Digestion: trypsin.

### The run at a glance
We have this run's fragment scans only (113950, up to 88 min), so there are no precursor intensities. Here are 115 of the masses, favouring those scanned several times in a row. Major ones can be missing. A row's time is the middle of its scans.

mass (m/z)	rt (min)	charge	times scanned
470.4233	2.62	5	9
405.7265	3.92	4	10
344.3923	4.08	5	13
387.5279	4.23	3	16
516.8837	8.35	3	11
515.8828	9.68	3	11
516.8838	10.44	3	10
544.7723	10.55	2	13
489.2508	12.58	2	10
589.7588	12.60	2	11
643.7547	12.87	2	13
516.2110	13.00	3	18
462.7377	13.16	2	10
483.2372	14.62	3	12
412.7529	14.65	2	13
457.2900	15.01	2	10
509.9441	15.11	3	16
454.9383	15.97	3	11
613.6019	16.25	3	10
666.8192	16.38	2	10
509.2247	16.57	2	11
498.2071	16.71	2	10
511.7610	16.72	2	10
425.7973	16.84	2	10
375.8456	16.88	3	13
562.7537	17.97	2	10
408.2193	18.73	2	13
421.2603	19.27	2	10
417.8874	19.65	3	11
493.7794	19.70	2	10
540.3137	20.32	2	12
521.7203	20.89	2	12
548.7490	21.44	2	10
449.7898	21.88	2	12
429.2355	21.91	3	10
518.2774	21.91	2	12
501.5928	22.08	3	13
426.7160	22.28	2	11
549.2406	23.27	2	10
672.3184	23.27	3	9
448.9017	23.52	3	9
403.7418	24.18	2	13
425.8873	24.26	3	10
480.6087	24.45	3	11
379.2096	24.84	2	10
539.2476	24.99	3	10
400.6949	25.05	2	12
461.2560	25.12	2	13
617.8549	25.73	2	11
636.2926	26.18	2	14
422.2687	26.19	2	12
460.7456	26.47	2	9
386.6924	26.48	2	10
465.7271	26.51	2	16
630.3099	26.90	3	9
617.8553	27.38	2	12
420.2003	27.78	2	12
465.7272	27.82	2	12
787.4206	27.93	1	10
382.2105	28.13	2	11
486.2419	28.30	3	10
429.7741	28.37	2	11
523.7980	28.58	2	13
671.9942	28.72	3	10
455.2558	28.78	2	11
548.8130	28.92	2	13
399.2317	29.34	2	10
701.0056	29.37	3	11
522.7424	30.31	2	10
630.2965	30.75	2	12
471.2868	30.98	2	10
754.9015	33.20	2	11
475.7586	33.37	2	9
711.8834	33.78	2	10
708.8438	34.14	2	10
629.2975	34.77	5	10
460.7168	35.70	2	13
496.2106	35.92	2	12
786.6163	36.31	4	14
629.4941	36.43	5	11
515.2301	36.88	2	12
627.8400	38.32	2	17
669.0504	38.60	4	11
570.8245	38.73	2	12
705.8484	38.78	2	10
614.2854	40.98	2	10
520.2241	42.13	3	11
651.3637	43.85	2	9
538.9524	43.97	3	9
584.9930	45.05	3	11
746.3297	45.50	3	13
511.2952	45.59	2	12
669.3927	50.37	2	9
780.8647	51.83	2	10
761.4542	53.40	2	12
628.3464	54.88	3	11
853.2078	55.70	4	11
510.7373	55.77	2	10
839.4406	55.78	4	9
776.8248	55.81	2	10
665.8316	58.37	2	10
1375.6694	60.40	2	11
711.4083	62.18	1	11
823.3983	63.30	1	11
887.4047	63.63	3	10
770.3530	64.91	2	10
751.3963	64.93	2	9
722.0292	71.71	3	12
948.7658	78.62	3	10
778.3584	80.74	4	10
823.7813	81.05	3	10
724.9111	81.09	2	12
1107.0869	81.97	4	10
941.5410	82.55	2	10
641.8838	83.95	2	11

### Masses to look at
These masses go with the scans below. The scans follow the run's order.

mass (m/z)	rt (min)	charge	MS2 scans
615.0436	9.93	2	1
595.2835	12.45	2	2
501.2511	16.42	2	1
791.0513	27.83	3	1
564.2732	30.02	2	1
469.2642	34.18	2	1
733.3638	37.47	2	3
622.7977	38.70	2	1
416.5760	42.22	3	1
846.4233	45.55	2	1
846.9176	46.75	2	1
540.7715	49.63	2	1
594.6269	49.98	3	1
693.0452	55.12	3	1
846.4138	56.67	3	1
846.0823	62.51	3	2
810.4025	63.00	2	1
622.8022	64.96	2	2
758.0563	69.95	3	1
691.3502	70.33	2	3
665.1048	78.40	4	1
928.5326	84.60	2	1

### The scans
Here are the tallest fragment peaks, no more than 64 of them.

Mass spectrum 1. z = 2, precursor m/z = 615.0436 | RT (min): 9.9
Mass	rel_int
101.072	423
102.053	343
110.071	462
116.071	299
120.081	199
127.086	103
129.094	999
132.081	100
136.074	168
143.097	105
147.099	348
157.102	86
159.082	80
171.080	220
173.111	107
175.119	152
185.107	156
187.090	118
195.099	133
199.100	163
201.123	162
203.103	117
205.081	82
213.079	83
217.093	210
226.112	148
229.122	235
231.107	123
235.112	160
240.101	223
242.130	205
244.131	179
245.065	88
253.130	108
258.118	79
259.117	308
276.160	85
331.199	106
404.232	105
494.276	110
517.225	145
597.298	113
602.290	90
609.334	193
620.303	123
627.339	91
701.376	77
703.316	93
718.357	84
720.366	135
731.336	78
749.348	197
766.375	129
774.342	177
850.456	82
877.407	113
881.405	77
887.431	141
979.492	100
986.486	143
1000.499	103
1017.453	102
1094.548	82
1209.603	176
Fragment matches: no ion series assigned
Best candidate: unidentified

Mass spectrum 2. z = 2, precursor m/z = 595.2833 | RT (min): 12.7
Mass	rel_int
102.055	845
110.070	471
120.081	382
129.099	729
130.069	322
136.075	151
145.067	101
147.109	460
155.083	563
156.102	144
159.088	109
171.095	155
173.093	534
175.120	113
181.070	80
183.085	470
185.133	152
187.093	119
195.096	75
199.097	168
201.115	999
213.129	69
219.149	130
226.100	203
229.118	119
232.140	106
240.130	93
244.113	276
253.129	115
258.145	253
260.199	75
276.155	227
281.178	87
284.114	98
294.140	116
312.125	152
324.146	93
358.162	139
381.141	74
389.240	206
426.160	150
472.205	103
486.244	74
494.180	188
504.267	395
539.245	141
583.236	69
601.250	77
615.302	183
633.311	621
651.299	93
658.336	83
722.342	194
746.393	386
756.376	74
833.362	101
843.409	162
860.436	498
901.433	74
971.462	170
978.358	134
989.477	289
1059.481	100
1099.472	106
Fragment matches: {"276.155": "y2", "389.240": "y3", "504.267": "y4", "633.311": "y5", "746.393": "y6", "860.436": "y7", "989.477": "y8", "258.145": "y2-18", "615.302": "y5-18", "843.409": "y7-17", "971.462": "y8-18", "426.160": "b4-18", "539.245": "b5-18", "102.055": "a1", "173.093": "a2", "358.162": "int. LED", "472.205": "int. NLED"}
Best candidate: EAENLEDIEK (0.99)

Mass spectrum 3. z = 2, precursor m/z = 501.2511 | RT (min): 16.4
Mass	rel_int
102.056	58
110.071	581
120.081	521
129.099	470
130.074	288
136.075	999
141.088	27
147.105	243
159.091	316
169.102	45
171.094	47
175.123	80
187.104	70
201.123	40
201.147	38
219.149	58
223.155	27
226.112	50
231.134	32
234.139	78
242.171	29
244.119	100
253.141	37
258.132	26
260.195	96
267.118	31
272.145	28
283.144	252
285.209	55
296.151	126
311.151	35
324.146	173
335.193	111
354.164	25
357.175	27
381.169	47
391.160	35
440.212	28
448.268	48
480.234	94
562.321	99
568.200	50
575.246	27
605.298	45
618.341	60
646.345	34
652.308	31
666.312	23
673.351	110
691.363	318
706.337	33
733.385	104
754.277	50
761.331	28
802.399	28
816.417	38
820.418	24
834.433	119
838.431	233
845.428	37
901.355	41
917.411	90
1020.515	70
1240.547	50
Fragment matches: {"335.193": "y3", "562.321": "y5", "691.363": "y6", "838.431": "y7", "673.351": "y6-18", "820.418": "y7-18", "283.144": "a2", "357.175": "int. ENL", "391.160": "int. FEN", "102.056": "immonium E", "120.081": "immonium F", "136.075": "immonium Y"}
Best candidate: YFENLTSK (0.99)

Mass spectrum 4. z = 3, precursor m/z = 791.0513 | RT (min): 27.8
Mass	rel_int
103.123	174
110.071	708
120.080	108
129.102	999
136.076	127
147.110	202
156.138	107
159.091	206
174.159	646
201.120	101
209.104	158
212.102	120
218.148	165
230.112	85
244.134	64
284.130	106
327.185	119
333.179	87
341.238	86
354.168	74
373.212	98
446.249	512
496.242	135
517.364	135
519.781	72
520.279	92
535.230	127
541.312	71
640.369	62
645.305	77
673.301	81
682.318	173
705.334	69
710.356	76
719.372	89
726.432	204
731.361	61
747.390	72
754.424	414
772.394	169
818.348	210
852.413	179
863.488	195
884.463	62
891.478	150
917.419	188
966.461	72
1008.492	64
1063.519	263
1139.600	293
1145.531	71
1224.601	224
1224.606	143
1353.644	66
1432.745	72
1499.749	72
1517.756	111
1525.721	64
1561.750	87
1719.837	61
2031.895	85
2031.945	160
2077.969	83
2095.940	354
Fragment matches: {"373.212": "y3", "520.279": "y4", "884.463": "y7", "1224.601": "y10", "1353.644": "y11", "209.104": "b2", "535.230": "b4", "818.348": "b7", "917.419": "b8", "1145.531": "b10", "129.102": "y1-18", "1719.837": "y15-18", "705.334": "int. PNEHVQ", "110.071": "immonium H", "120.080": "immonium F", "136.076": "immonium Y"}
Best candidate: HAYYPADVVEPNEHVQFPEK as its M+2 isotope (0.99)

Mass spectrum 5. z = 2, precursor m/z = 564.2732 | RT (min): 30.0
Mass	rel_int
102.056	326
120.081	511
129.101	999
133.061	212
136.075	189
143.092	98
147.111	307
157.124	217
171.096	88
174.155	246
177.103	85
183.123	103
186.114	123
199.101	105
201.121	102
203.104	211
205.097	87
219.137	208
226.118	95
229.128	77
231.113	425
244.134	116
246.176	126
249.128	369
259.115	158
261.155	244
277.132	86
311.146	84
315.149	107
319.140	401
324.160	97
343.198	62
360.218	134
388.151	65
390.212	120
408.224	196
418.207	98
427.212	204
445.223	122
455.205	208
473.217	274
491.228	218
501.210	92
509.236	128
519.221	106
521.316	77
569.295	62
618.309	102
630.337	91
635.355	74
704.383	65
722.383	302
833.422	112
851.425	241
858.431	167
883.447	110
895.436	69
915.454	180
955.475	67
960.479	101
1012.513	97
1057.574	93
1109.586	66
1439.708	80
Fragment matches: {"147.111": "y1", "261.155": "y2", "408.224": "y3", "635.355": "y5", "722.383": "y6", "851.425": "y7", "129.101": "y1-18", "390.212": "y3-18", "833.422": "y7-18", "388.151": "b3-18", "102.056": "a1", "120.081": "immonium F"}
Best candidate: EFESNLFNK (0.99)

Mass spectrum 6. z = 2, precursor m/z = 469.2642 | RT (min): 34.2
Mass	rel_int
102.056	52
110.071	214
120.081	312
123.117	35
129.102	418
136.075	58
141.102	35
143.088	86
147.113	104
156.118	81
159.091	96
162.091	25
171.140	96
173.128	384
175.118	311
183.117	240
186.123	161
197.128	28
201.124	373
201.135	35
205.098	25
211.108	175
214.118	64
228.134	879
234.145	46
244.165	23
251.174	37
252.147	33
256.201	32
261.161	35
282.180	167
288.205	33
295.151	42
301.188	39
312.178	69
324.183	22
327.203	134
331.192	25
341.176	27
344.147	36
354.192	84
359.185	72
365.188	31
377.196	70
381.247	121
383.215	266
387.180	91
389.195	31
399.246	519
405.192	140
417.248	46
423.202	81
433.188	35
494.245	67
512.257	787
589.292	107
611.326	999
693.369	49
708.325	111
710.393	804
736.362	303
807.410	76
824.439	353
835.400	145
Fragment matches: {"175.118": "y1", "312.178": "y2", "383.215": "y3", "512.257": "y4", "611.326": "y5", "710.393": "y6", "824.439": "y7", "228.134": "b2", "327.203": "b3", "295.151": "y2-17", "494.245": "y4-18", "693.369": "y6-17", "807.410": "y7-17", "211.108": "b2-17", "186.123": "int. NV-28", "214.118": "int. NV", "102.056": "immonium E", "110.071": "immonium H"}
Best candidate: LNVVEAHR (0.99)

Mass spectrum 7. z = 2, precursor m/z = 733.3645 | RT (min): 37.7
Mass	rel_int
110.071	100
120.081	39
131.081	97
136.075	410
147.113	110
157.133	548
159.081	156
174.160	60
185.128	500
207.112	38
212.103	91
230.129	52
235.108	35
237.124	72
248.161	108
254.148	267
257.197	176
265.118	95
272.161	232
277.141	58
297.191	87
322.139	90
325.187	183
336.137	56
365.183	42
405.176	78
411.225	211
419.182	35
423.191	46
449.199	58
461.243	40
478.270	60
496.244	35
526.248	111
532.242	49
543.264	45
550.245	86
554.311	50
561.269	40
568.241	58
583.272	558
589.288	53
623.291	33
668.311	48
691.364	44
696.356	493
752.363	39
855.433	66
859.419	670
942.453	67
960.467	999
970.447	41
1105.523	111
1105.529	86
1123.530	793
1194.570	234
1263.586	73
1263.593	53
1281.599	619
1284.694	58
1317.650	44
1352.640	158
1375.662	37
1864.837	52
Fragment matches: {"147.113": "y1", "248.161": "y2", "411.225": "y3", "526.248": "y4", "583.272": "y5", "696.356": "y6", "859.419": "y7", "960.467": "y8", "1123.530": "y9", "1194.570": "y10", "1281.599": "y11", "1352.640": "y12", "185.128": "b2", "272.161": "b3", "942.453": "y8-18", "1105.523": "y9-18", "1263.586": "y11-18", "668.311": "y12-17(2+)", "254.148": "b3-18", "325.187": "b4-18", "752.363": "b7-18", "157.133": "a2", "207.112": "int. AY-28", "235.108": "int. AY", "237.124": "int. YT-28", "265.118": "int. YT", "322.139": "int. SAY", "136.075": "immonium Y"}
Best candidate: LASAYTYLGDYTK (0.99)

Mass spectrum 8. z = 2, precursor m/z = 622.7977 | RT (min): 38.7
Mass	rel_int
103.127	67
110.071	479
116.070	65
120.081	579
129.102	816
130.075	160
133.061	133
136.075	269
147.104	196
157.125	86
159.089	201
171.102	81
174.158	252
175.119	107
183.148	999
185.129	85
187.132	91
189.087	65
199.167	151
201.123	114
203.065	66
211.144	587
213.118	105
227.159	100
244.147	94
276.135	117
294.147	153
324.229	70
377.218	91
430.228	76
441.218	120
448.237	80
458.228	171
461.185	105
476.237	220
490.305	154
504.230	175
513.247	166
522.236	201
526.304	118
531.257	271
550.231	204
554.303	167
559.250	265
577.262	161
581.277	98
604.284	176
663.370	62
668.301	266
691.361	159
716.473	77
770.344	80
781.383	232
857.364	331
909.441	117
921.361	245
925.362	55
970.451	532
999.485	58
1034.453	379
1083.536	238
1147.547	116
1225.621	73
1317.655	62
Fragment matches: {"294.147": "y2", "441.218": "y3", "604.284": "y4", "921.361": "y7", "461.185": "y7(2+)", "1034.453": "y8", "1147.547": "y9", "211.144": "b2", "324.229": "b3", "129.102": "y1-18", "377.218": "y3-64", "857.364": "y7-64", "970.451": "y8-64", "1083.536": "y9-64", "183.148": "a2", "120.081": "immonium F", "136.075": "immonium Y"}
Best candidate: PLLSDDYFM[Oxidation]K (0.99)

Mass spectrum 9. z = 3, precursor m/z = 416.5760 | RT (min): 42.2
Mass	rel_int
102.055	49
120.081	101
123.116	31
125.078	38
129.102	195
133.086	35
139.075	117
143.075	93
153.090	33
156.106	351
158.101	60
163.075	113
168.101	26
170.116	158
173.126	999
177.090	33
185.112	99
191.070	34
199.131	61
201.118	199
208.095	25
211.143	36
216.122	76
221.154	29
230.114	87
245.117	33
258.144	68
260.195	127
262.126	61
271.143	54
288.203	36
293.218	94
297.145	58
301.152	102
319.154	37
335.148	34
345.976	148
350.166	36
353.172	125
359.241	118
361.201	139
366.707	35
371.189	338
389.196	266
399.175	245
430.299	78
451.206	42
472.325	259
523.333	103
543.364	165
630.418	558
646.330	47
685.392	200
Fragment matches: {"288.203": "y2", "359.241": "y3", "472.325": "y4", "543.364": "y5", "230.114": "b2", "301.152": "b3"}
Best candidate: TQAYQLALAIR (0.90)

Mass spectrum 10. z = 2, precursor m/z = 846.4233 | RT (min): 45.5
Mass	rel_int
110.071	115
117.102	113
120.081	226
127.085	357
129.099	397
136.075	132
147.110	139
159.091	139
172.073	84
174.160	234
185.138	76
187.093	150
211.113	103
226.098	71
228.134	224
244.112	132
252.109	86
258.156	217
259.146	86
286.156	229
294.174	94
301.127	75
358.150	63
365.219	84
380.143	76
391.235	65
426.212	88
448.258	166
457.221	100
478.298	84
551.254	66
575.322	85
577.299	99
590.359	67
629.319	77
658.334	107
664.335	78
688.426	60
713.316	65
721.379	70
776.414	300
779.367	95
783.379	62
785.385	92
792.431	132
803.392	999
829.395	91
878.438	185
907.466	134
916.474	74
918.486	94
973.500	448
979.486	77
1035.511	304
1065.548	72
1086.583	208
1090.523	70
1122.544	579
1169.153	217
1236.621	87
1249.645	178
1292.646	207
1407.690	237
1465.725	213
Fragment matches: {"147.110": "y1", "365.219": "y3", "478.298": "y4", "721.379": "y6", "792.431": "y7", "907.466": "y8", "1035.511": "y10", "1122.544": "y11", "1292.646": "y13", "286.156": "b2", "457.221": "b4", "785.385": "b8", "258.156": "a2", "358.150": "int. WNG", "120.081": "immonium F", "159.091": "immonium W"}
Best candidate: VWNGLSGADANELAFK (0.99)

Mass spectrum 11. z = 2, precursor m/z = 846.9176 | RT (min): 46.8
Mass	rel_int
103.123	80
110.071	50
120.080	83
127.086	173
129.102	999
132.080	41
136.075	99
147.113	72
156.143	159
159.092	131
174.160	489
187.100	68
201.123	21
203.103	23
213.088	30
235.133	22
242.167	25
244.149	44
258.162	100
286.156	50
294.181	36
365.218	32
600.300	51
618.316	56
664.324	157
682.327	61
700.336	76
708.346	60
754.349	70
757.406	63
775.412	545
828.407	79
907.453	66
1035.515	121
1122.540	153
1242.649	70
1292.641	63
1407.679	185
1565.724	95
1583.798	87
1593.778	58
Relative to scan 10, this peptide measures about 0.99 Da heavier. Shared peaks include scan 10's b2, y1, y3, y8, y10, y11 and y13.
Fragment matches: {"147.113": "y1", "294.181": "y2", "365.218": "y3", "907.453": "y8", "1035.515": "y10", "1122.540": "y11", "618.316": "y12(2+)", "1292.641": "y13", "1407.679": "y14", "1593.778": "y15", "286.156": "b2", "129.102": "y1-18", "258.162": "a2", "120.080": "immonium F", "159.092": "immonium W"}
Best candidate: VWN[Deamidated]GLSGADANELAFK (0.90)

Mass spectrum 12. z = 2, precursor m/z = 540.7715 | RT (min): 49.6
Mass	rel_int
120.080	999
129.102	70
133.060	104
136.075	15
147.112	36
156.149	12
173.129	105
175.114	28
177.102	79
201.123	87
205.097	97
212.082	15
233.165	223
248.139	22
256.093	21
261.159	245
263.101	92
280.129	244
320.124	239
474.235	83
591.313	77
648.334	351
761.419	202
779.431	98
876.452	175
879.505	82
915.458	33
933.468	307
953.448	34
Fragment matches: {"147.112": "y1", "591.313": "y5", "648.334": "y6", "761.419": "y7", "876.452": "y8", "933.468": "y9", "205.097": "b2", "320.124": "b3", "129.102": "y1-18", "915.458": "y9-18", "177.102": "a2", "173.129": "int. SL-28", "201.123": "int. SL", "120.080": "immonium F"}
Best candidate: FGDLGFN[Ammonia-loss]SLK (0.70)

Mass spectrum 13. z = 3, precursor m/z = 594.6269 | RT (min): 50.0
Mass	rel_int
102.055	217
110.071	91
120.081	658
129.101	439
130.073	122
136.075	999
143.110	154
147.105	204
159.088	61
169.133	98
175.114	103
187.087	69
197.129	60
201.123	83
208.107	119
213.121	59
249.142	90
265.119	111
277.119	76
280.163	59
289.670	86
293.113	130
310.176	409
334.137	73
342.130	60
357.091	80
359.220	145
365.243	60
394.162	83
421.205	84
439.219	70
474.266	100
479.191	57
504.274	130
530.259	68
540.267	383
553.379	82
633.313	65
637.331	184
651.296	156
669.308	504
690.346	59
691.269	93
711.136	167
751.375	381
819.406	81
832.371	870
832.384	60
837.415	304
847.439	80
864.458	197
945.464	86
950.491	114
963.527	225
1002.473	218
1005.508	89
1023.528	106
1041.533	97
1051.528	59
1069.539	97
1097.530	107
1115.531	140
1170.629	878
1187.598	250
Fragment matches: {"310.176": "y2", "439.219": "y3", "540.267": "y4", "669.308": "y5", "832.371": "y6", "945.464": "y7", "1002.473": "y8", "837.415": "b7", "950.491": "b8", "129.101": "y1-18", "421.205": "y3-18", "651.296": "y5-18", "819.406": "b7-18", "265.119": "int. YE-28", "277.119": "int. FE", "293.113": "int. YE", "334.137": "int. FEG", "394.162": "int. YET", "102.055": "immonium E", "120.081": "immonium F", "136.075": "immonium Y"}
Best candidate: FKDIFEGLYETEYK (0.99)

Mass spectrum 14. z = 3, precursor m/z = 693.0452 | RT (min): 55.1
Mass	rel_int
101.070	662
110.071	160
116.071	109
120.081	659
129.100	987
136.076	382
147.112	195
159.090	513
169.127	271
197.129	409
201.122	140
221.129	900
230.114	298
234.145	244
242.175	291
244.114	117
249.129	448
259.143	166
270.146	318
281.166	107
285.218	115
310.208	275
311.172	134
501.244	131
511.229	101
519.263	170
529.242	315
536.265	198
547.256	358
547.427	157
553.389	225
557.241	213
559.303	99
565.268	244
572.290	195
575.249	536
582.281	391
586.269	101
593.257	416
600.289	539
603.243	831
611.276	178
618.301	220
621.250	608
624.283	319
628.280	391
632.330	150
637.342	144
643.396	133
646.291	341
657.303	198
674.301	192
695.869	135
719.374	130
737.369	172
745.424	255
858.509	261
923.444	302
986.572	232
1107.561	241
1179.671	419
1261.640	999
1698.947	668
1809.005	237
Fragment matches: {"147.112": "y1", "234.145": "y2", "624.283": "y6", "737.369": "y7", "923.444": "y8", "1261.640": "y11", "1698.947": "y15", "1809.005": "y16-18", "221.129": "a2", "101.070": "immonium Q", "120.081": "immonium F", "159.090": "immonium W"}
Best candidate: TFQPVLKPLQWISTSDSK as its M+2 isotope (0.90)

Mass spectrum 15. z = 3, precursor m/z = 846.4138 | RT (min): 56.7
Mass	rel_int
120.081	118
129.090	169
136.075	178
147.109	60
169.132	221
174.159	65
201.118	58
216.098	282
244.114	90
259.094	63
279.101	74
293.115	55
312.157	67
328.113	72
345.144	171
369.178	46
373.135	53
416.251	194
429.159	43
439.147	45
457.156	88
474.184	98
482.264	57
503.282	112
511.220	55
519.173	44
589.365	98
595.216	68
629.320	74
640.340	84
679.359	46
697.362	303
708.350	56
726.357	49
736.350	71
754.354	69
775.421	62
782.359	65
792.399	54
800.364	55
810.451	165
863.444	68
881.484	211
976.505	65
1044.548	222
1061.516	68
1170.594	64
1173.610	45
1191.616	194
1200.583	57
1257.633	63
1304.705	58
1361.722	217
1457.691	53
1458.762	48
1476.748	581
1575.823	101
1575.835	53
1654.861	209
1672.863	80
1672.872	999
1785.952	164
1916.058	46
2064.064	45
Fragment matches: {"416.251": "y4", "503.282": "y5", "640.340": "y6", "697.362": "y7", "810.451": "y8", "881.484": "y9", "1044.548": "y10", "1191.616": "y11", "1304.705": "y12", "1361.722": "y13", "1476.748": "y14", "1575.823": "y15", "1672.872": "y16", "1785.952": "y17", "216.098": "b2", "345.144": "b3", "474.184": "b4", "679.359": "y7-18", "1173.610": "y11-18", "1654.861": "y16-18", "328.113": "b3-17", "457.156": "b4-17", "259.094": "int. EE", "293.115": "int. EY", "312.157": "int. PVN[Deamidated]", "369.178": "int. PVN[Deamidated]G", "373.135": "int. NEE", "482.264": "int. PVN[Deamidated]GL", "120.081": "immonium F", "136.075": "immonium Y"}
Best candidate: TNEEYDLPVN[Deamidated]GLFYAIGHSPATK (0.99)

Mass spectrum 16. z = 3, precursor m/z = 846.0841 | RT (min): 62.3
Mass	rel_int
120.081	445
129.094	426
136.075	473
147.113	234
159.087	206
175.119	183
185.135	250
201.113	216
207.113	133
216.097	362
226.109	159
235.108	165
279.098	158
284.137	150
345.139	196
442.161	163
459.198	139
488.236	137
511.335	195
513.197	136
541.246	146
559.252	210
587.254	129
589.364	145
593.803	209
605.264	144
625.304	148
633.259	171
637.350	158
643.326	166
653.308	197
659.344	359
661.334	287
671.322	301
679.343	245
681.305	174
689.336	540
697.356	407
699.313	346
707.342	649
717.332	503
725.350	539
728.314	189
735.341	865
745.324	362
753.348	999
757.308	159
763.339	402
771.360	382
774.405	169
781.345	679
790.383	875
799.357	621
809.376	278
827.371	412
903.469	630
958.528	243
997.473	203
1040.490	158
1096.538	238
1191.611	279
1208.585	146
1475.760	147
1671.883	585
Relative to scan 15, the neutral mass is about 0.99 Da lighter. Shared peaks include that scan's b2, b3, y7 and y11. Shifted by that mass: scan 15's y14 to 1475.760, y16 to 1671.883.
Fragment matches: {"147.113": "y1", "697.356": "y7", "1191.611": "y11", "1475.760": "y14", "1671.883": "y16", "1096.538": "y20(2+)", "216.097": "b2", "345.139": "b3", "679.343": "y7-18", "120.081": "immonium F", "136.075": "immonium Y"}
Best candidate: TNEEYDLPVNGLFYAIGHSPATK (0.90)

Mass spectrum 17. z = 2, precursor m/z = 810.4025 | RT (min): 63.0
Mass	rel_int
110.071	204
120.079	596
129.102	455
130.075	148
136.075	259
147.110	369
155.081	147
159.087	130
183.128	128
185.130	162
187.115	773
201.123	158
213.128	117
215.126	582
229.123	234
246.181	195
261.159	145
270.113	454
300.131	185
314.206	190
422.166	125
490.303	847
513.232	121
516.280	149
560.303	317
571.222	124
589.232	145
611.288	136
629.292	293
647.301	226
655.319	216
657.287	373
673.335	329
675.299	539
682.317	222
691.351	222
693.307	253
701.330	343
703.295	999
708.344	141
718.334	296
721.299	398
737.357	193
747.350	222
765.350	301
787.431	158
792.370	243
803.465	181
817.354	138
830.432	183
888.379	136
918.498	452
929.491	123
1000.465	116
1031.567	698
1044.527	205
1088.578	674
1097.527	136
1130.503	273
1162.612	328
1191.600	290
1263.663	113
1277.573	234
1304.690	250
Fragment matches: {"246.181": "y2", "490.303": "y4", "803.465": "y7", "918.498": "y8", "1031.567": "y9", "1162.612": "y10", "1263.663": "y11", "155.081": "b2", "270.113": "b3", "589.232": "b6", "817.354": "b8", "888.379": "b9", "1130.503": "b11", "129.102": "y1-18", "571.222": "b6-18", "120.079": "immonium F"}
Best candidate: PGDSTMIDALEPFVK (0.99)

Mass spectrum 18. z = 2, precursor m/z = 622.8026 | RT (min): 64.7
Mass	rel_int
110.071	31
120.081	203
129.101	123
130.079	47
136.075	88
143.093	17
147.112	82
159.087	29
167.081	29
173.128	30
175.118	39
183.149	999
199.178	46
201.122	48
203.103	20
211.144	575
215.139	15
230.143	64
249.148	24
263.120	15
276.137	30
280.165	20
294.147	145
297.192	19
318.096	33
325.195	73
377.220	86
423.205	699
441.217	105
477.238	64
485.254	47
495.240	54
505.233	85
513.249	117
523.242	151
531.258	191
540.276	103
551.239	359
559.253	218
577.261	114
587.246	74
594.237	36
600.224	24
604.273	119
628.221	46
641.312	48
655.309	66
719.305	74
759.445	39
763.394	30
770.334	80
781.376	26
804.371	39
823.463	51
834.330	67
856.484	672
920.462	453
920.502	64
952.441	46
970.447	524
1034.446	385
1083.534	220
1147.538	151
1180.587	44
Same precursor as scan 8, but 26 min later. Recurring here: that scan's b2, y2, y3, y4, y8 and y9.
Fragment matches: {"147.112": "y1", "294.147": "y2", "441.217": "y3", "604.273": "y4", "719.305": "y5", "834.330": "y6", "1034.446": "y8", "1147.538": "y9", "211.144": "b2", "641.312": "b6", "804.371": "b7", "129.101": "y1-18", "276.137": "y2-18", "377.220": "y3-64", "423.205": "y3-18", "587.246": "y4-17", "655.309": "y5-64", "770.334": "y6-64", "970.447": "y8-64", "1083.534": "y9-64", "183.149": "a2", "120.081": "immonium F", "136.075": "immonium Y"}
Best candidate: PLLSDDYFM[Oxidation]K (0.90)

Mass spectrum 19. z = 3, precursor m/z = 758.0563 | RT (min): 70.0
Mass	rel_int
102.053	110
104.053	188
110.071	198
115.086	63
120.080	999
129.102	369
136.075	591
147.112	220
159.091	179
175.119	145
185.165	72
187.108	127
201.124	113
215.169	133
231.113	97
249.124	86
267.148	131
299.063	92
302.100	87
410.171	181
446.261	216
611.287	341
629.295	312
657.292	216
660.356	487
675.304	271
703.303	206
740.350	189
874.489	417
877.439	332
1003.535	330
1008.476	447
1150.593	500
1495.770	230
Fragment matches: {"147.112": "y1", "446.261": "y4", "660.356": "y6", "874.489": "y8", "1003.535": "y9", "1150.593": "y10", "877.439": "b7", "1008.476": "b8", "129.102": "y1-18", "302.100": "int. DGE", "104.053": "immonium M", "120.080": "immonium F", "136.075": "immonium Y"}
Best candidate: IKENYTQMIFETIVDGEIK as its M+1 isotope (0.90)

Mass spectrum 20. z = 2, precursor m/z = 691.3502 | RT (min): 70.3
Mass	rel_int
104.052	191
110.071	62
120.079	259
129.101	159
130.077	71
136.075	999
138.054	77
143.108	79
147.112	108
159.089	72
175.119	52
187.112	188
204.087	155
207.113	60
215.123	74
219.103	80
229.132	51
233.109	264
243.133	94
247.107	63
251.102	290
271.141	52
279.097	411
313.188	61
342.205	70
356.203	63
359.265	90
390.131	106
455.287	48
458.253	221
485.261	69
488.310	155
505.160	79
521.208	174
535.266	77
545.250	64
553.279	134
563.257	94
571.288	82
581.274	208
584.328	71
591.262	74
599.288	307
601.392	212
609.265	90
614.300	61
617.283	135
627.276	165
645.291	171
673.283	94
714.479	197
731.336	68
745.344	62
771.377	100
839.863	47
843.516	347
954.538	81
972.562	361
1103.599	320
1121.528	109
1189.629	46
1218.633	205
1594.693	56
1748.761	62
Fragment matches: {"147.112": "y1", "359.265": "y3", "488.310": "y4", "601.392": "y5", "714.479": "y6", "843.516": "y7", "972.562": "y8", "1103.599": "y9", "1218.633": "y10", "279.097": "b2", "129.101": "y1-18", "954.538": "y8-18", "251.102": "a2", "243.133": "int. EI", "342.205": "int. IEV", "390.131": "int. MEE", "455.287": "int. IIEV", "485.261": "int. EEII", "505.160": "int. DMEE", "104.052": "immonium M", "136.075": "immonium Y"}
Best candidate: YDMEEIIEVLK (0.99)

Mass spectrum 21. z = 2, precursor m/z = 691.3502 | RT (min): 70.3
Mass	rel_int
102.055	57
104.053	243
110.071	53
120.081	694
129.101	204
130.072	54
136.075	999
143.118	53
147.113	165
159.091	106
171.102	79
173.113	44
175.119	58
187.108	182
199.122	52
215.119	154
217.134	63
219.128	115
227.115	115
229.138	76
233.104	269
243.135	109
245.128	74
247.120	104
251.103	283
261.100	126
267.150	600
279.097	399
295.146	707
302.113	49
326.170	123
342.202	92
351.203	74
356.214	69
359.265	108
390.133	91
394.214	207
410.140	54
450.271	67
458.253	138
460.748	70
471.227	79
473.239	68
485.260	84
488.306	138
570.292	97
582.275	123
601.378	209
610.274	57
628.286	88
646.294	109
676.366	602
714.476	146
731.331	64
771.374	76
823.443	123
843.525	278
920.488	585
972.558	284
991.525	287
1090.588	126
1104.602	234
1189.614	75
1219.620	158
Same precursor as scan 20 and at about the same time. The peaks in common include scan 20's b2, y1, y3, y4, y6, y7 and y8.
Fragment matches: {"147.113": "y1", "359.265": "y3", "488.306": "y4", "714.476": "y6", "843.525": "y7", "972.558": "y8", "279.097": "b2", "410.140": "b3", "129.101": "y1-18", "251.103": "a2", "342.202": "int. IEV", "390.133": "int. MEE", "485.260": "int. EEII", "102.055": "immonium E", "104.053": "immonium M", "136.075": "immonium Y"}
Best candidate: YDMEEIIEVLK (0.99)

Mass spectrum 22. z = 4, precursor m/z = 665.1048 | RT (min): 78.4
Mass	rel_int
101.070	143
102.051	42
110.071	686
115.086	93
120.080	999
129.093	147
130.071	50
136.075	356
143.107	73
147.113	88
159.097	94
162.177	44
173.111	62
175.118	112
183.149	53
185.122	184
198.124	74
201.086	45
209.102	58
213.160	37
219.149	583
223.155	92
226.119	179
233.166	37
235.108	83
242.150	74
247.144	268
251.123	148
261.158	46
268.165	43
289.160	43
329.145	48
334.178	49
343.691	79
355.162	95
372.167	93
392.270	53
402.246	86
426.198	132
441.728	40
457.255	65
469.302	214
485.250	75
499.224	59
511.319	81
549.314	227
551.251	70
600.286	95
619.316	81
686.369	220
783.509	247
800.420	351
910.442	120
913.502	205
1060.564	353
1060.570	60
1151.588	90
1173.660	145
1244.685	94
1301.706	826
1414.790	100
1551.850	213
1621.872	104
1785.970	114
Fragment matches: {"175.118": "y1", "289.160": "y2", "402.246": "y3", "549.314": "y4", "686.369": "y5", "343.691": "y5(2+)", "800.420": "y6", "913.502": "y7", "457.255": "y7(2+)", "1060.570": "y8", "1173.660": "y9", "1244.685": "y10", "1301.706": "y11", "1414.790": "y12", "1551.850": "y13", "1785.970": "y15", "247.144": "b2", "334.178": "b3", "219.149": "a2", "198.124": "int. PQ-28", "201.086": "int. EA", "209.102": "int. AH", "226.119": "int. PQ", "233.166": "int. IF-28", "235.108": "int. FS", "242.150": "int. IGA", "261.158": "int. IF", "329.145": "int. QEA", "355.162": "int. PQE", "372.167": "int. YAH", "426.198": "int. PQEA", "485.250": "int. IYAH", "101.070": "immonium Q", "110.071": "immonium H", "120.080": "immonium F", "136.075": "immonium Y"}
Best candidate: VFSPQEAIYAHIGAIFINHFINR (0.99)

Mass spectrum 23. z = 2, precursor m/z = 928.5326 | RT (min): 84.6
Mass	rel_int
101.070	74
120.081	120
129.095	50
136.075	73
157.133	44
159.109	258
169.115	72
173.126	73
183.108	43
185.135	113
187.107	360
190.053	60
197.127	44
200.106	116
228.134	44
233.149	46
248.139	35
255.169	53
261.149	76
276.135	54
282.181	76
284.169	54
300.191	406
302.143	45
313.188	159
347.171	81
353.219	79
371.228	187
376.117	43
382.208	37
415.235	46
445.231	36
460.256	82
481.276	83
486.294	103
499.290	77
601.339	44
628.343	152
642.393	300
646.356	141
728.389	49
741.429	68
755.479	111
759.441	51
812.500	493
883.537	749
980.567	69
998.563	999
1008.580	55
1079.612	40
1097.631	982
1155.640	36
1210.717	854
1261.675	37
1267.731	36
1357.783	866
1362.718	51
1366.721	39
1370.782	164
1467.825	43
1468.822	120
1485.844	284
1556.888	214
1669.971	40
Fragment matches: {"486.294": "y5", "642.393": "y6", "755.479": "y7", "812.500": "y8", "883.537": "y9", "998.563": "y10", "1097.631": "y11", "1210.717": "y12", "1357.783": "y13", "1485.844": "y14", "1556.888": "y15", "1669.971": "y16", "187.107": "b2", "300.191": "b3", "371.228": "b4", "499.290": "b5", "646.356": "b6", "759.441": "b7", "1370.782": "b13", "1467.825": "b14", "1079.612": "y11-18", "1468.822": "y14-17", "282.181": "b3-18", "353.219": "b4-18", "481.276": "b5-18", "628.343": "b6-18", "741.429": "b7-18", "197.127": "int. PV", "248.139": "int. QF-28", "276.135": "int. QF", "313.188": "int. LAQ", "347.171": "int. AQF", "460.256": "int. LAQF", "101.070": "immonium Q", "120.081": "immonium F"}
Best candidate: SVLAQFLVDAGIRPVSIA (0.99)

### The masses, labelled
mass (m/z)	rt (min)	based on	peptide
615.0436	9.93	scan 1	not assigned
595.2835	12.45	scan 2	EAENLEDIEK
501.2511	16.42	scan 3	YFENLTSK
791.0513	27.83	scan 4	HAYYPADVVEPNEHVQFPEK as its M+2 isotope
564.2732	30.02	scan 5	EFESNLFNK
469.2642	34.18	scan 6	LNVVEAHR
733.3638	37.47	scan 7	LASAYTYLGDYTK
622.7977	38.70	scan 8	PLLSDDYFM[Oxidation]K
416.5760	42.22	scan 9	TQAYQLALAIR
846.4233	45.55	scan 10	VWNGLSGADANELAFK
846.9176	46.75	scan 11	VWN[Deamidated]GLSGADANELAFK
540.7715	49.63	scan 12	FGDLGFN[Ammonia-loss]SLK (uncertain)
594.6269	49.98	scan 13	FKDIFEGLYETEYK
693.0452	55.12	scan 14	TFQPVLKPLQWISTSDSK as its M+2 isotope
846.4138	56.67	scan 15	TNEEYDLPVN[Deamidated]GLFYAIGHSPATK
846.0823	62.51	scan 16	TNEEYDLPVNGLFYAIGHSPATK
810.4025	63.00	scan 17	PGDSTMIDALEPFVK
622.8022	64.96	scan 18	PLLSDDYFM[Oxidation]K
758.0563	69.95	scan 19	IKENYTQMIFETIVDGEIK as its M+1 isotope
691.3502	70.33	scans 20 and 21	YDMEEIIEVLK
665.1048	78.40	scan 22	VFSPQEAIYAHIGAIFINHFINR
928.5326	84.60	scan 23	SVLAQFLVDAGIRPVSIA